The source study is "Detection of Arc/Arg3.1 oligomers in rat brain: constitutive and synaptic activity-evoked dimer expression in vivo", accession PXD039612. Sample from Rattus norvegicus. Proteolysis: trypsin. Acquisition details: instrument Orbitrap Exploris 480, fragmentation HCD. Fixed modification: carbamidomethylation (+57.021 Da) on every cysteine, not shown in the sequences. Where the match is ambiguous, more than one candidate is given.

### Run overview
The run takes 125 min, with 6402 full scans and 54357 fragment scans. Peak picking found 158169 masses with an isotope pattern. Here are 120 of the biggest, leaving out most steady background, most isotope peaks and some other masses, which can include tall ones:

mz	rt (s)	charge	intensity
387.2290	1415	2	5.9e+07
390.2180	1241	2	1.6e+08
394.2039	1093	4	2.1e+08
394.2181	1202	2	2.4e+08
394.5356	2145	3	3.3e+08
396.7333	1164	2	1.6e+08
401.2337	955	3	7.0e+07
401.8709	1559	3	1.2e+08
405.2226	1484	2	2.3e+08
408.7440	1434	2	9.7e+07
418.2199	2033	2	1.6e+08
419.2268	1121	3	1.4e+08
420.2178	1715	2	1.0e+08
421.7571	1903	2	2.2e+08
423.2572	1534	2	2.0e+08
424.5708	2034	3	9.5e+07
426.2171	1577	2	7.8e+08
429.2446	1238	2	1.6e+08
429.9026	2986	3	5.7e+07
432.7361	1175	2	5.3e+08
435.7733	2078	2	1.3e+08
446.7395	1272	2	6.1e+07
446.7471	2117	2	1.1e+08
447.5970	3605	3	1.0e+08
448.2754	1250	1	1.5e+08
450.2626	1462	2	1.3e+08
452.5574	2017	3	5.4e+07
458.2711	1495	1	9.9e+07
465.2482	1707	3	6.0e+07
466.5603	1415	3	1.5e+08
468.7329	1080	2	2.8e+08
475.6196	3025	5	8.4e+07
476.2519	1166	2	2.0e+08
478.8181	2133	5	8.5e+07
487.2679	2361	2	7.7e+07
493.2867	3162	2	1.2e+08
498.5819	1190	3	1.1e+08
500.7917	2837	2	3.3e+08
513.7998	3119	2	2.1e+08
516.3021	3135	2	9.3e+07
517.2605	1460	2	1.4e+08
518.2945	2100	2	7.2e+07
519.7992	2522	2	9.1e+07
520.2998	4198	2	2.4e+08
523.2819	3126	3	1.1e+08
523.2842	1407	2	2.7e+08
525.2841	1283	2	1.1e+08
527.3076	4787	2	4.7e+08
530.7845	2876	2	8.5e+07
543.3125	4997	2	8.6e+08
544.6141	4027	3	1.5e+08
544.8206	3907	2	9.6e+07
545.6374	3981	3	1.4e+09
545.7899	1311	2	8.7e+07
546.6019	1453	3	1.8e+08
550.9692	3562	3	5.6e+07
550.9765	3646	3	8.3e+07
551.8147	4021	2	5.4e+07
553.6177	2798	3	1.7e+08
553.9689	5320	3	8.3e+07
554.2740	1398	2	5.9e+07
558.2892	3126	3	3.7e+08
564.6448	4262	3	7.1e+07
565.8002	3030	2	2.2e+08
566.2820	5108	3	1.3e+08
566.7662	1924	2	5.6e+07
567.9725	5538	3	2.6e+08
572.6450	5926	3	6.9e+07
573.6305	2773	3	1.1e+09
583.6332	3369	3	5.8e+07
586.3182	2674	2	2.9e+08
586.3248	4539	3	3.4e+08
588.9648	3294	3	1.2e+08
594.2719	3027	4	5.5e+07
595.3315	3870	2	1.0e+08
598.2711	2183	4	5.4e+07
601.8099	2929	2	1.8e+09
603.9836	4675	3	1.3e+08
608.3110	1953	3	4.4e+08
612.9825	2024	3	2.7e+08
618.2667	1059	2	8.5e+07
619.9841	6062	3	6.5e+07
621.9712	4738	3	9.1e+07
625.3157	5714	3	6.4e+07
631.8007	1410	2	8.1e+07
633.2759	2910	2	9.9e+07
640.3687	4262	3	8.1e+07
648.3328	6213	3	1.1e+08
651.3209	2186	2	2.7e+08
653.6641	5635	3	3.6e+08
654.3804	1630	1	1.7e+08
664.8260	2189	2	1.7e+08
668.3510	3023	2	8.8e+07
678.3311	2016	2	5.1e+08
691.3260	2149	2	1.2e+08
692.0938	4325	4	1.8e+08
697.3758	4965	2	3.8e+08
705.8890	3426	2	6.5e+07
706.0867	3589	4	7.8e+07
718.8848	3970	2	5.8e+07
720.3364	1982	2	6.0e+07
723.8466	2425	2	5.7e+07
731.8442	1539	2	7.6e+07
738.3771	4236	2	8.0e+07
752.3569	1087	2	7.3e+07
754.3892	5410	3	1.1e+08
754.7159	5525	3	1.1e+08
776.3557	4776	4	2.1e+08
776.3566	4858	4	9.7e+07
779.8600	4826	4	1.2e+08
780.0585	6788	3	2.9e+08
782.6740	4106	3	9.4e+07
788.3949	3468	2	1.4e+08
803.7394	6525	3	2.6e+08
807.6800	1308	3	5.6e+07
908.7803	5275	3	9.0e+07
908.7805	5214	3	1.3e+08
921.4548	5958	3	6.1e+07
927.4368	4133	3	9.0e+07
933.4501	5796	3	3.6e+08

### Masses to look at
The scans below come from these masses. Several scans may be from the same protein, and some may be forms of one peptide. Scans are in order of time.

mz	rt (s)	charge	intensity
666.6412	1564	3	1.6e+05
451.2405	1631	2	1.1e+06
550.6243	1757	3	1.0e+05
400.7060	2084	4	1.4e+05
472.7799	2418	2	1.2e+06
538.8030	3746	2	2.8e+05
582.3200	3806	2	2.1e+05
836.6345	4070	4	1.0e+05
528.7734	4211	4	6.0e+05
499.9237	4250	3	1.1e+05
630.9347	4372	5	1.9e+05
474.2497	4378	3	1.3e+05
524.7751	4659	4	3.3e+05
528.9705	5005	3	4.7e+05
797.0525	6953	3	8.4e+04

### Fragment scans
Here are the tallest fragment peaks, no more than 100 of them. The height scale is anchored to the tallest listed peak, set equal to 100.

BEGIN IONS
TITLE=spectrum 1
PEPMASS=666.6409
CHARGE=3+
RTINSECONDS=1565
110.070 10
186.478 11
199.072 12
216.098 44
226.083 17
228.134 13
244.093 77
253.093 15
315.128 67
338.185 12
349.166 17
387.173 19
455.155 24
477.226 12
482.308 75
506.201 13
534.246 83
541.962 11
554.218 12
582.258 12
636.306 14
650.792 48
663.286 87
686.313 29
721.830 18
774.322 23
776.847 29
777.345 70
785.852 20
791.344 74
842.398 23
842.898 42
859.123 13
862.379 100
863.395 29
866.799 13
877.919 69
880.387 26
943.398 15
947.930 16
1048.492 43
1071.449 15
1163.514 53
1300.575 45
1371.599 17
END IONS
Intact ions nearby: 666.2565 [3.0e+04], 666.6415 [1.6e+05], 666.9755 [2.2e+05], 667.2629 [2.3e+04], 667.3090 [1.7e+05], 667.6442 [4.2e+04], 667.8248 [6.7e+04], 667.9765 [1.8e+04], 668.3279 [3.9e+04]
Best match: NEAIQAAHDSVAQEGQCR(+14.02) (confidence 90%)
From: Ubiquitin carboxyl-terminal hydrolase isozyme L1 (Uchl1, Q00981)
Explained peaks: 110.07: imm(H) | 216.10: a2 | 226.08: b2-H2O | 244.09: b2 | 253.09: internal HD | 315.13: b3 | 349.17: y2 | 387.17: y6-H2O²⁺ | 477.23: y3 | 534.25: y4 | 582.26: y10²⁺ | 650.79: y11²⁺ | 663.29: y5 | 686.31: y12²⁺ | 721.83: y13²⁺ | 774.32: y6-NH3 | 776.85: y14-H2O²⁺ | 777.35: y14-NH3²⁺ | 785.85: y14²⁺ | 791.34: y6 | 842.40: y15²⁺ | 842.90: y15²⁺ M+1 | 862.38: y7 | 877.92: y16²⁺ | 1048.49: y9 | 1163.51: y10 | 1300.58: y11 | 1371.60: y12

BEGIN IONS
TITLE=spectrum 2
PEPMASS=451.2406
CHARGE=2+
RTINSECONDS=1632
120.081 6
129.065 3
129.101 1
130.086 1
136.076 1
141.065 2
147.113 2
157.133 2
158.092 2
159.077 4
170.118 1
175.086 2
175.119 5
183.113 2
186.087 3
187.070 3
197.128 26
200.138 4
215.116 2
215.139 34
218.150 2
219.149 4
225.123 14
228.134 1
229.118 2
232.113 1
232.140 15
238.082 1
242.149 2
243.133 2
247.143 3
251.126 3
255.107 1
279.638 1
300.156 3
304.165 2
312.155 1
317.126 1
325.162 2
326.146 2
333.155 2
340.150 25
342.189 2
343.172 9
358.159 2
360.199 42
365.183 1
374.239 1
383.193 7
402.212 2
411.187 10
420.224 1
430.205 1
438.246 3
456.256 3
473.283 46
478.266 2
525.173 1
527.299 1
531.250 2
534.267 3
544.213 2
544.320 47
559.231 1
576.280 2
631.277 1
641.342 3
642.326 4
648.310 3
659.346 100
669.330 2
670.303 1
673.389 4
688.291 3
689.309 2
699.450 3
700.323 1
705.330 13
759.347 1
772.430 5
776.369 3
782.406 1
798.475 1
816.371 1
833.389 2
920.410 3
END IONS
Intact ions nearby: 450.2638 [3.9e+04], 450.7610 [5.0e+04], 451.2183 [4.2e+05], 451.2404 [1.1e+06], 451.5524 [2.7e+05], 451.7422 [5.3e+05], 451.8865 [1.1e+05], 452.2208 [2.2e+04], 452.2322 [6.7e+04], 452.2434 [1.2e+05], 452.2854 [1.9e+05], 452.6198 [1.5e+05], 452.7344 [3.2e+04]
Best match: ELDALQGR (confidence 99%)
From: Neuronal pentraxin receptor (Nptxr, O35764)
Explained peaks: 158.09: y1-NH3 | 159.08: internal DA-CO | 175.12: y1 | 186.09: internal QG | 187.07: internal DA | 215.12: y2-NH3 | 215.14: a2 | 225.12: b2-H2O | 229.12: internal LD | 232.14: y2 | 242.15: internal LQ | 243.13: b2 | 300.16: internal LDA | 340.15: b3-H2O | 342.19: y3-H2O | 343.17: y3-NH3 | 358.16: b3 | 360.20: y3 | 411.19: b4-H2O | 456.26: y4-NH3 | 473.28: y4 | 527.30: y5-NH3 | 544.32: y5 | 641.34: y6-H2O | 642.33: y6-NH3 | 659.35: y6 | 772.43: y7

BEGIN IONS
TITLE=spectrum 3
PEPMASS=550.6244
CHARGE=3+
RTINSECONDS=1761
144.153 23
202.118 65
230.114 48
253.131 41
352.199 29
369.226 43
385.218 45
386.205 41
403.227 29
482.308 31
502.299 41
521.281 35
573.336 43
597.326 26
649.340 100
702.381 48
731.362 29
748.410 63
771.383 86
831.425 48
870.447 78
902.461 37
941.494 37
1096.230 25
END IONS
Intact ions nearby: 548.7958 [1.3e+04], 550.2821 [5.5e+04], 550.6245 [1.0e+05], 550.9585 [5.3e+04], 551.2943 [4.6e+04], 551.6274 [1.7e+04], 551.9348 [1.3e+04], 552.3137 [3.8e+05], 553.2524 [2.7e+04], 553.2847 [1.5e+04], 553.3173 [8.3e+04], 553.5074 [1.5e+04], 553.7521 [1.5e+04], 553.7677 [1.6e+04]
Best match: LQHAAQVAEEAVQQK (confidence 99%)
From: Coiled-coil domain containing 177 (Ccdc177, D4A8V2)
Explained peaks: 202.12: y3²⁺ | 385.22: y3-H2O | 386.21: y3-NH3 | 403.23: y3 | 502.30: y4 | 521.28: b5 | 573.34: y5 | 649.34: b6 | 702.38: y6 | 748.41: b7 | 831.43: y7 | 902.46: y8

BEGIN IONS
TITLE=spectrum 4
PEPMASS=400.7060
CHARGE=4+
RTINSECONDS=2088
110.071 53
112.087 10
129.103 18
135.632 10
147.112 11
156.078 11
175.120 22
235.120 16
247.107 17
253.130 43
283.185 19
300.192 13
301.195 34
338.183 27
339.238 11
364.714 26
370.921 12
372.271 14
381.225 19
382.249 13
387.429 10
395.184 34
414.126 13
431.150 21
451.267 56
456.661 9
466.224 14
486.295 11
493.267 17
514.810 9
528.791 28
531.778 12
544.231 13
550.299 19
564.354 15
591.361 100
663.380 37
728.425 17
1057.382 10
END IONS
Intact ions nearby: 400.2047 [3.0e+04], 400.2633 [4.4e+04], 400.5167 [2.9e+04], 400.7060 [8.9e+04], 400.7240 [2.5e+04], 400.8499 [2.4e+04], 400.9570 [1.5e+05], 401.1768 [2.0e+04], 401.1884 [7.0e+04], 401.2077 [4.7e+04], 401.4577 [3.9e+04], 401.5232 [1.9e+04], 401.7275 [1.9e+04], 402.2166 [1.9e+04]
Best match: GSGDNLAAWHPIKPH (confidence 99%)
From: a variant or close relative of Neuronal pentraxin receptor (Nptxr, O35764)
Explained peaks: 110.07: imm(H) | 156.08: y1 | 235.12: y2-H2O | 253.13: y2 | 339.24: internal PIK | 364.71: y6²⁺ | 381.23: y3 | 395.18: internal AWH | 414.13: b5-NH3 | 431.15: b5 | 466.22: internal AAWH | 493.27: y8²⁺ | 528.79: y9²⁺ | 544.23: b6 | 591.36: y5 | 728.43: y6

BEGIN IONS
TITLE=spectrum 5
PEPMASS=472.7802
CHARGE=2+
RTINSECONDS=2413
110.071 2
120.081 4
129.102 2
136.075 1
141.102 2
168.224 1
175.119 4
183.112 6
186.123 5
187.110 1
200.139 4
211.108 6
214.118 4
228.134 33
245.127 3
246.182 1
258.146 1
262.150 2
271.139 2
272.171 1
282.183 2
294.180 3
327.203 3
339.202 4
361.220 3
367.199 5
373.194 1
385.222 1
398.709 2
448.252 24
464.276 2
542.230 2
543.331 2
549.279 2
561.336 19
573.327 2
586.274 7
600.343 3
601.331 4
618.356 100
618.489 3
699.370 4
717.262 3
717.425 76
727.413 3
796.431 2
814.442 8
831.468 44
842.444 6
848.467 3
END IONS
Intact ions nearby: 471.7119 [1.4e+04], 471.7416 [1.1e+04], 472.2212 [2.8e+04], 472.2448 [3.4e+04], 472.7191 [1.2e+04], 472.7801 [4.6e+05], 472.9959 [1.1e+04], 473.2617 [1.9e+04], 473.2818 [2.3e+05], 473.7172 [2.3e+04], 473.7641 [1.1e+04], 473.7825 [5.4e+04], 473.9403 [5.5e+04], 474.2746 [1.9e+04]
Best match: LNVPFQVK (confidence 90%)
From: Sesquipedalian (Pheta1, A0ABK0LS26)
Explained peaks: 120.08: imm(F) | 129.10: y1-H2O | 186.12: internal NV-CO | 200.14: a2 | 211.11: b2-NH3 | 214.12: internal NV | 228.13: b2 | 245.13: internal PF | 246.18: y2 | 327.20: b3 | 464.28: precursor-NH3²⁺ | 601.33: y5-NH3 | 618.36: y5 | 699.37: b6 | 717.43: y6 | 814.44: y7-NH3 | 831.47: y7

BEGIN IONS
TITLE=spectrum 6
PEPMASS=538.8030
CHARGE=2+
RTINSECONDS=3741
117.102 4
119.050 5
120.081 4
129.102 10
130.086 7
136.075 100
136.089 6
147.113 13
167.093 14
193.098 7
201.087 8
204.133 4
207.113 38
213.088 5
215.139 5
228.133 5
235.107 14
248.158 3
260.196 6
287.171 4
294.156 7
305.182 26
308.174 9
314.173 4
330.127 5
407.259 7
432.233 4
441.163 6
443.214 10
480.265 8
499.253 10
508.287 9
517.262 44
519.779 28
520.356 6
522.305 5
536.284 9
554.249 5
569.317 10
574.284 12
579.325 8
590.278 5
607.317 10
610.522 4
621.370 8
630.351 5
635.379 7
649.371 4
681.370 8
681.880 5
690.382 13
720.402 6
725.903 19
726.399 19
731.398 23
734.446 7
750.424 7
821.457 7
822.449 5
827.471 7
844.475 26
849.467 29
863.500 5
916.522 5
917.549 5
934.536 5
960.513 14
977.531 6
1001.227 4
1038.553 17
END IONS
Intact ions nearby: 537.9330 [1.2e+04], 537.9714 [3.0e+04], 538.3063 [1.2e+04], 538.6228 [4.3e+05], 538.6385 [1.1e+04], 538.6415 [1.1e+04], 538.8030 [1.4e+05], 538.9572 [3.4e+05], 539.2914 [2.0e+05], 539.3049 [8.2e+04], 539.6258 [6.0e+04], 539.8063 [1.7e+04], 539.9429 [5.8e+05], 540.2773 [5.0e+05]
Best match: VQDVDLFIK (confidence 99%)
From: O-phosphoseryl-tRNA(Sec) selenium transferase (Sepsecs, A6IJH3)
Explained peaks: 120.08: imm(F) | 129.10: y1-H2O | 130.09: y1-NH3 | 147.11: y1 | 228.13: b2 | 260.20: y2 | 407.26: y3 | 480.27: y8-H2O²⁺ | 520.36: y4 | 635.38: y5 | 734.45: y6 | 849.47: y7 | 960.51: y8-NH3 | 977.53: y8

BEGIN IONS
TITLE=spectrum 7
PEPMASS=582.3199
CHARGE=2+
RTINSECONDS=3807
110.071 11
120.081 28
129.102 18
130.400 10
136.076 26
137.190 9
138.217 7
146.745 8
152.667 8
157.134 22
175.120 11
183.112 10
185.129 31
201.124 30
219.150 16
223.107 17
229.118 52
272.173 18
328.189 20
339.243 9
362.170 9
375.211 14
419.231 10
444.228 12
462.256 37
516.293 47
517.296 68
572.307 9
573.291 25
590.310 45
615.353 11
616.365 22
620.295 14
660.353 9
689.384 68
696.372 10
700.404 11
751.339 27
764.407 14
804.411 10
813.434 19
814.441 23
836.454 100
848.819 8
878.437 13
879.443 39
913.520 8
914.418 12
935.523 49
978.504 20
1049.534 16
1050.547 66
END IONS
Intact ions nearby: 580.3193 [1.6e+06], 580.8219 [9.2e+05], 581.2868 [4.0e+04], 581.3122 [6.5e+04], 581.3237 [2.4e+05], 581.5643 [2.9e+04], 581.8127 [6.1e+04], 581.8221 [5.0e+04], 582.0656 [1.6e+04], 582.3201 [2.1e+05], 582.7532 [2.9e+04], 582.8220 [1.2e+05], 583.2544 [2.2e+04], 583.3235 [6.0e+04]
Best match: IDVFVQSLDK (confidence 99%)
From: O-phosphoseryl-tRNA(Sec) selenium transferase (Sepsecs, A6IJH3)
Explained peaks: 120.08: imm(F) | 129.10: y1-H2O | 201.12: a2 | 229.12: b2 | 328.19: b3 | 362.17: internal DVF | 462.26: y4 | 572.31: y5-H2O | 573.29: y5-NH3 | 590.31: y5 | 689.38: y6 | 836.45: y7 | 935.52: y8 | 1050.55: y9

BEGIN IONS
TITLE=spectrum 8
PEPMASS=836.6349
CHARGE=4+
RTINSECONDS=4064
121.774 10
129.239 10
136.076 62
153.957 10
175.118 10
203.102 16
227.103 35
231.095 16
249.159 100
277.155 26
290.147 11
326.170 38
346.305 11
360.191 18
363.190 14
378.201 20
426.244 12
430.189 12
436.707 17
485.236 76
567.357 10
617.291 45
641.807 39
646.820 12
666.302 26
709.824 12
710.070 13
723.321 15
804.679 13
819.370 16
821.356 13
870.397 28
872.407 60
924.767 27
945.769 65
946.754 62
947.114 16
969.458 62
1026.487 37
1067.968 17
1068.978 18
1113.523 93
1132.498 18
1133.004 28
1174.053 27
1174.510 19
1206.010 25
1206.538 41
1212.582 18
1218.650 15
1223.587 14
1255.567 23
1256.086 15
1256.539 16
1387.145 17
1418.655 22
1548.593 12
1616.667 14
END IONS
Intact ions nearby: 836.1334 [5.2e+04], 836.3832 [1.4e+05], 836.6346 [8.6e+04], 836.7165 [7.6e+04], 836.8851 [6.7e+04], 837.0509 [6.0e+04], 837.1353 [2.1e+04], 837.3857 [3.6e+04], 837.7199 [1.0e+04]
Best match: YITEPEVVFEEHEVNEDARPM(+15.99)TAFESEK isolated at M+2 (confidence 90%)
From: G-rich sequence factor 1 (Grsf1, A0A8I6G4I5)
Explained peaks: 136.08: imm(Y) | 249.16: a2 | 277.16: b2 | 326.17: internal PEV | 360.19: b3-H2O | 363.19: y3 | 378.20: b3 | 641.81: y11²⁺ | 870.40: y15²⁺ | 945.77: y24³⁺ | 1067.97: y18²⁺ | 1132.50: y19²⁺ | 1133.00: y19²⁺ M+1 | 1206.01: y20²⁺ | 1255.57: y21²⁺

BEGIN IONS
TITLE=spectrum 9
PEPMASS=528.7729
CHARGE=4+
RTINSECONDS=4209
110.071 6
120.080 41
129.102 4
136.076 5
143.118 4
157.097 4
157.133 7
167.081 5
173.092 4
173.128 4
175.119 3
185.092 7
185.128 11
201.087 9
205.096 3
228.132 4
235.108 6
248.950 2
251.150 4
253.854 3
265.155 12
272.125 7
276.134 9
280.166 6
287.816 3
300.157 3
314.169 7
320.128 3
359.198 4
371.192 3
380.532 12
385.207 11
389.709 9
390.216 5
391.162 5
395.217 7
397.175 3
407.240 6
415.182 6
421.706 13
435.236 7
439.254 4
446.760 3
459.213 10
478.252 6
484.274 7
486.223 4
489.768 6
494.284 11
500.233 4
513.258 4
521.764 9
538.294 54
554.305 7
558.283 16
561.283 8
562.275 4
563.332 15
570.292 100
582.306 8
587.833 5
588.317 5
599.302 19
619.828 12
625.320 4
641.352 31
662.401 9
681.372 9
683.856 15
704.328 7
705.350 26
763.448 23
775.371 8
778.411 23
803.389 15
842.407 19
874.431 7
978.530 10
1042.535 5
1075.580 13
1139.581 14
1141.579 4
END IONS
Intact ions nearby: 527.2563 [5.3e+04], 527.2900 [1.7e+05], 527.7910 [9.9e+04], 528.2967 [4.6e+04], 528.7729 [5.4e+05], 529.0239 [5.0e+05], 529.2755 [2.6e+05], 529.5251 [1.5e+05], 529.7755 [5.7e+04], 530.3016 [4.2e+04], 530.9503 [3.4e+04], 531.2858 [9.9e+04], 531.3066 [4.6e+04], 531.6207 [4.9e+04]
Best match: LAEAVDFGAVPSLHFVHM(+15.99)R (confidence 99%)
From: G-rich sequence factor 1 (Grsf1, A0A8I6G4I5)
Explained peaks: 110.07: imm(H) | 120.08: imm(F) | 157.10: internal PS-CO | 157.13: a2 | 167.08: internal PS-H2O | 173.09: internal AE-CO | 175.12: y1 | 185.09: internal PS | 185.13: b2 | 201.09: internal AE | 205.10: internal FG | 228.13: internal GAV | 251.15: internal LH | 272.13: internal AEA | 276.13: internal FGA | 300.16: internal EAV | 314.17: b3 | 371.19: internal AEAV | 380.53: y9³⁺ | 385.21: b4 | 389.71: y6-CH4SO²⁺ | 391.16: internal DFGA | 395.22: y3-CH4SO | 415.18: internal EAVD | 421.71: y6²⁺ | 435.24: internal PSLH | 459.21: y3 | 478.25: y7²⁺ | 484.27: b5 | 489.77: y8-CH4SO²⁺ | 494.28: y4-CH4SO | 513.26: y8-NH3²⁺ | 521.76: y8²⁺ | 538.29: y9-CH4SO²⁺ | 558.28: y4 | 561.28: y9-H2O²⁺ | 570.29: y9²⁺ | 582.31: internal PSLHF | 599.30: b6 | 619.83: y10²⁺ | 641.35: y5-CH4SO | 681.37: internal PSLHFV | 683.86: y12²⁺ | 705.35: y5 | 778.41: y6-CH4SO | 803.39: b8 | 842.41: y6 | 874.43: b9 | 978.53: y8-CH4SO | 1042.54: y8 | 1075.58: y9-CH4SO | 1139.58: y9

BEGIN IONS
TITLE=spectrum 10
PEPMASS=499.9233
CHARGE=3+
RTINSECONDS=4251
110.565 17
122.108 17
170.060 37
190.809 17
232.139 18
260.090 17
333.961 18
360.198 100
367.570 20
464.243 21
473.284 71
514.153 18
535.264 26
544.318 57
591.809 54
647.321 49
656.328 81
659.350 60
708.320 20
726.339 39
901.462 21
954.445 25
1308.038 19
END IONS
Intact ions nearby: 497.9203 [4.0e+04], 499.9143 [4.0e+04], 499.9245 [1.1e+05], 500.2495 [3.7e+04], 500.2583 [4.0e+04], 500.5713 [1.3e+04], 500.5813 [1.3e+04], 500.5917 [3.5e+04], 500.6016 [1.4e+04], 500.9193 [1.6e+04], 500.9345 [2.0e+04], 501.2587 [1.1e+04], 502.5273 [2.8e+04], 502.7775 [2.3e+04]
Compared with scan 2, this peptide measures about 596.28 Da heavier. Shared peaks include scan 2's y2, y3, y4, y5 and y6. Shifted by that mass: scan 2's b3 to 954.45 (b8 here).
Best match: (-17.03)-QEVEKELDALQGR (confidence 99%)
From: Neuronal pentraxin receptor (Nptxr, O35764)
Explained peaks: 232.14: y2 | 360.20: y3 | 473.28: y4 | 544.32: y5 | 659.35: y6 | 708.32: b6-H2O | 726.34: b6 | 901.46: y8 | 954.45: b8

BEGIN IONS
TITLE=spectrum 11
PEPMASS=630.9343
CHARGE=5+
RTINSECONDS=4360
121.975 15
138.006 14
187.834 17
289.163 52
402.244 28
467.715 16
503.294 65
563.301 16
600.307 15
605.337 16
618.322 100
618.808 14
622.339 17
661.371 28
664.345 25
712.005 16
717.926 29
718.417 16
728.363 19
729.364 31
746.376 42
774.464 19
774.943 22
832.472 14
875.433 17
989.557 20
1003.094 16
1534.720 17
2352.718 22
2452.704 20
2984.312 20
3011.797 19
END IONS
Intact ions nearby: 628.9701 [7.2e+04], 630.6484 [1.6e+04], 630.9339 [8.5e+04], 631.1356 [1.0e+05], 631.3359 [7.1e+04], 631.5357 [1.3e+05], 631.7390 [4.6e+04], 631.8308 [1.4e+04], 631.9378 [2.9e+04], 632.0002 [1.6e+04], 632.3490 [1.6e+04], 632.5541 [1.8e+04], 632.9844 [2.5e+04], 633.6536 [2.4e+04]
Best match: GSGDNLAAWHPIKPHGILILGQEQDTLGGR (confidence 60%) / none of these (confidence 40%)
From: a variant or close relative of Neuronal pentraxin receptor (Nptxr, O35764), if the peptide is right
Explained peaks: 289.16: y3 | 402.24: y4 | 503.29: y5 | 600.31: y6-H2O | 618.32: y6 | 622.34: b18³⁺ | 728.36: y7-H2O | 729.36: y7-NH3 | 746.38: y7 | 875.43: y8

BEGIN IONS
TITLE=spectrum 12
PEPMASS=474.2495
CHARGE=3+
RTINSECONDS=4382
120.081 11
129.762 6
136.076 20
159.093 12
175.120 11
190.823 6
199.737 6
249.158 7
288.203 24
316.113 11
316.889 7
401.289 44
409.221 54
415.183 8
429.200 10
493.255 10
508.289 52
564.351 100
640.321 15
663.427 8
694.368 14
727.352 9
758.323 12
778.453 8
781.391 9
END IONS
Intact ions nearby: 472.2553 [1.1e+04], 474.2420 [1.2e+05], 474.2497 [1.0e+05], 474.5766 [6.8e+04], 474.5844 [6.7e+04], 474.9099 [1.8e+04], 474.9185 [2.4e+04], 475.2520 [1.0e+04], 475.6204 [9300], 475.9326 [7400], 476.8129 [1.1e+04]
Best match: LGEEVDDVYLIR (confidence 99%)
From: G-rich sequence factor 1 (Grsf1, A0A8I6G4I5)
Explained peaks: 136.08: imm(Y) | 175.12: y1 | 288.20: y2 | 316.11: internal GEE | 401.29: y3 | 415.18: internal GEEV | 429.20: b4 | 564.35: y4 | 663.43: y5 | 758.32: b7 | 778.45: y6
Further peaks fit a co-eluting peptide: LGHNAFSWVFSR [z=3] - 409.22: y3 | 493.26: b5 | 508.29: y4 | 640.32: b6 | 694.37: y5 | 727.35: b7

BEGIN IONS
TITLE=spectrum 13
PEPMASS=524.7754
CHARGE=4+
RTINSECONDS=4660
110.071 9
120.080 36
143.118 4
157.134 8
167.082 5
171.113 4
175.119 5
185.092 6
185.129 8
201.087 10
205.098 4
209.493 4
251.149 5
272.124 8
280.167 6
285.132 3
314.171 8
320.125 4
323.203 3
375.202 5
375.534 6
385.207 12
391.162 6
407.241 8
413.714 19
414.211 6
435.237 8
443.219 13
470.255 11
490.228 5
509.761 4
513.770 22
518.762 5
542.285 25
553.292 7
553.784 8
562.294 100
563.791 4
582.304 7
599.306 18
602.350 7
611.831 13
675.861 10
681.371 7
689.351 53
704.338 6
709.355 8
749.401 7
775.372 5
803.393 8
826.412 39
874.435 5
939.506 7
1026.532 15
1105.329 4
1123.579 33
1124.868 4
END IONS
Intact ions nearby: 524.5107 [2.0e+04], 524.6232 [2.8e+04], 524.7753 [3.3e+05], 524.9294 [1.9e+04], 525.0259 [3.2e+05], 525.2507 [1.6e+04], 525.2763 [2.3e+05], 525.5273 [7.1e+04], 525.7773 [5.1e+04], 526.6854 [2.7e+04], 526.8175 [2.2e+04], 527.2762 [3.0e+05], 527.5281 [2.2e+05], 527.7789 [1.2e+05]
Relative to scan 9, this peptide measures about 15.99 Da lighter. The peaks in common include scan 9's b2, b3, b4, b6, b8, b9 and y1. Shifted by that mass, divided by the ion's charge: scan 9's y3 to 443.22, y4 to 542.29, y5 to 689.35, y6 to 826.41, y6²⁺ to 413.71.
Best match: LAEAVDFGAVPSLHFVHMR (confidence 99%)
From: G-rich sequence factor 1 (Grsf1, A0A8I6G4I5)
Explained peaks: 110.07: imm(H) | 120.08: imm(F) | 143.12: internal AV-CO | 157.13: a2 | 167.08: internal PS-H2O | 171.11: internal AV | 175.12: y1 | 185.09: internal PS | 185.13: b2 | 201.09: internal AE | 205.10: internal FG | 251.15: internal LH | 272.12: internal AEA | 314.17: b3 | 320.13: internal DFG | 375.20: y9³⁺ | 375.53: y9³⁺ M+1 | 385.21: b4 | 391.16: internal DFGA | 413.71: y6²⁺ | 435.24: internal PSLH | 443.22: y3 | 470.26: y7²⁺ | 513.77: y8²⁺ | 542.29: y4 | 553.29: y9-H2O²⁺ | 553.78: y9-NH3²⁺ | 562.29: y9²⁺ | 582.30: internal PSLHF | 599.31: b6 | 611.83: y10²⁺ | 675.86: y12²⁺ | 681.37: internal PSLHFV | 689.35: y5 | 749.40: y13²⁺ | 803.39: b8 | 826.41: y6 | 874.44: b9 | 939.51: y7 | 1026.53: y8 | 1123.58: y9

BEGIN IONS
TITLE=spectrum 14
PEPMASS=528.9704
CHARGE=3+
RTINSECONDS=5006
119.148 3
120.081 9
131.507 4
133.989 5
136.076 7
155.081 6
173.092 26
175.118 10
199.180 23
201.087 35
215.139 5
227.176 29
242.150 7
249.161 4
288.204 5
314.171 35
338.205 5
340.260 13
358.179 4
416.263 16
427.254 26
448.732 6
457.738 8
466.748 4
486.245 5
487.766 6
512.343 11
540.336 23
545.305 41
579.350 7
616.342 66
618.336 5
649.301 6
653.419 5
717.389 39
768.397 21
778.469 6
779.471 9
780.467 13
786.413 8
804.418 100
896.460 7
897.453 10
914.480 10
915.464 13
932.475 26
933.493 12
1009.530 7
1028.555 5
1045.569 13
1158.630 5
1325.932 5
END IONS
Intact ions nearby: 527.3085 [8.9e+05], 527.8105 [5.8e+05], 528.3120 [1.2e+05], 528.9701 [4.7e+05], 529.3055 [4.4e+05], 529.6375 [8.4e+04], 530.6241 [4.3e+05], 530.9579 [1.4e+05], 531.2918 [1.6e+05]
Best match: AELLLLQSTAEQLR (confidence 99%)
From: Neuronal pentraxin receptor (Nptxr, O35764)
Explained peaks: 173.09: a2 | 175.12: y1 | 199.18: internal LL-CO | 201.09: b2 | 227.18: internal LL | 242.15: internal LQ | 288.20: y2 | 314.17: b3 | 340.26: internal LLL | 416.26: y3 | 427.25: b4 | 457.74: y8-H2O²⁺ | 466.75: y8²⁺ | 512.34: a5 | 540.34: b5 | 545.31: y4 | 616.34: y5 | 653.42: b6 | 717.39: y6 | 786.41: y7-H2O | 804.42: y7 | 914.48: y8-H2O | 915.46: y8-NH3 | 932.48: y8 | 1028.56: y9-NH3 | 1045.57: y9 | 1158.63: y10

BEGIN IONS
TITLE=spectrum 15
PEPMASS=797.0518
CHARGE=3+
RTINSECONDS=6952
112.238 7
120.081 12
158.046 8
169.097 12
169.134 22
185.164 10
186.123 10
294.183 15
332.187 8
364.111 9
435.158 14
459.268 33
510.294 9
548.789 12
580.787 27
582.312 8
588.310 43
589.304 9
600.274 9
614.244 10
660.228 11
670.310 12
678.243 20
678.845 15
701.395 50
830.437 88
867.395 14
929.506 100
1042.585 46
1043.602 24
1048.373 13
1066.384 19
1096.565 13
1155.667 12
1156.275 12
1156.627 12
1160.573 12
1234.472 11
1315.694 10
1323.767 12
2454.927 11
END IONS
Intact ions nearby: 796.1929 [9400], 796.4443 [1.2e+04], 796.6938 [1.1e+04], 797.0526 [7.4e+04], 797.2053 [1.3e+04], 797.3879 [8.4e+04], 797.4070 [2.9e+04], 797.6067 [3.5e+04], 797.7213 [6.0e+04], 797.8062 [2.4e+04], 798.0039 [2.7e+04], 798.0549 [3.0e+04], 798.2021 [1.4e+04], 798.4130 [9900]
Best match: DTM(+15.99)ADGAWDSPALLVELENAVR (confidence 99%)
From: Neuronal pentraxin receptor (Nptxr, O35764)
Explained peaks: 169.10: internal PA | 435.16: b4 | 459.27: y4 | 588.31: y5 | 614.24: b7-CH4SO | 660.23: b7-H2O | 678.24: b7 | 701.40: y6 | 830.44: y7 | 929.51: y8 | 1042.59: y9 | 1048.37: b10-H2O | 1066.38: b10 | 1155.67: y10 | 1234.47: b12 | 1323.77: y12

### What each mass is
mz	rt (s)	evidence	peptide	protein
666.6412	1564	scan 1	NEAIQAAHDSVAQEGQCR(+14.02)	Uchl1
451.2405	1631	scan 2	ELDALQGR	Nptxr
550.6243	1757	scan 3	LQHAAQVAEEAVQQK	Ccdc177
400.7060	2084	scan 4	GSGDNLAAWHPIKPH	a variant or close relative of Nptxr
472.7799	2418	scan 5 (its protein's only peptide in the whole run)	LNVPFQVK	Pheta1 (rests on one peptide)
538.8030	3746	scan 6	VQDVDLFIK	Sepsecs
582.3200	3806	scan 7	IDVFVQSLDK	Sepsecs
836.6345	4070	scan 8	YITEPEVVFEEHEVNEDARPM(+15.99)TAFESEK isolated at M+2	Grsf1
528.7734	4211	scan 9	LAEAVDFGAVPSLHFVHM(+15.99)R	Grsf1
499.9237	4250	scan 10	(-17.03)-QEVEKELDALQGR	Nptxr
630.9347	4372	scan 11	GSGDNLAAWHPIKPHGILILGQEQDTLGGR (uncertain)	a variant or close relative of Nptxr, if the peptide is right
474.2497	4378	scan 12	LGEEVDDVYLIR	Grsf1
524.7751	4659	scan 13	LAEAVDFGAVPSLHFVHMR	Grsf1
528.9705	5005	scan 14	AELLLLQSTAEQLR	Nptxr
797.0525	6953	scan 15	DTM(+15.99)ADGAWDSPALLVELENAVR	Nptxr

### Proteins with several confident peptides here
- Scans 2, 4, 10, 14 and 15: 5 peptides of Neuronal pentraxin receptor (Nptxr, O35764) or of its close relatives. Scan 11 may belong here too.
- Scans 6 and 7: 2 peptides of O-phosphoseryl-tRNA(Sec) selenium transferase (Sepsecs, A6IJH3). These scans cover residues 275-284 and 444-452 of its 504 residues.
- Scans 8, 9, 12 and 13: 3 peptides of G-rich sequence factor 1 (Grsf1, A0A8I6G4I5). These scans cover residues 287-298, 494-521 and 533-551 of its 625 residues.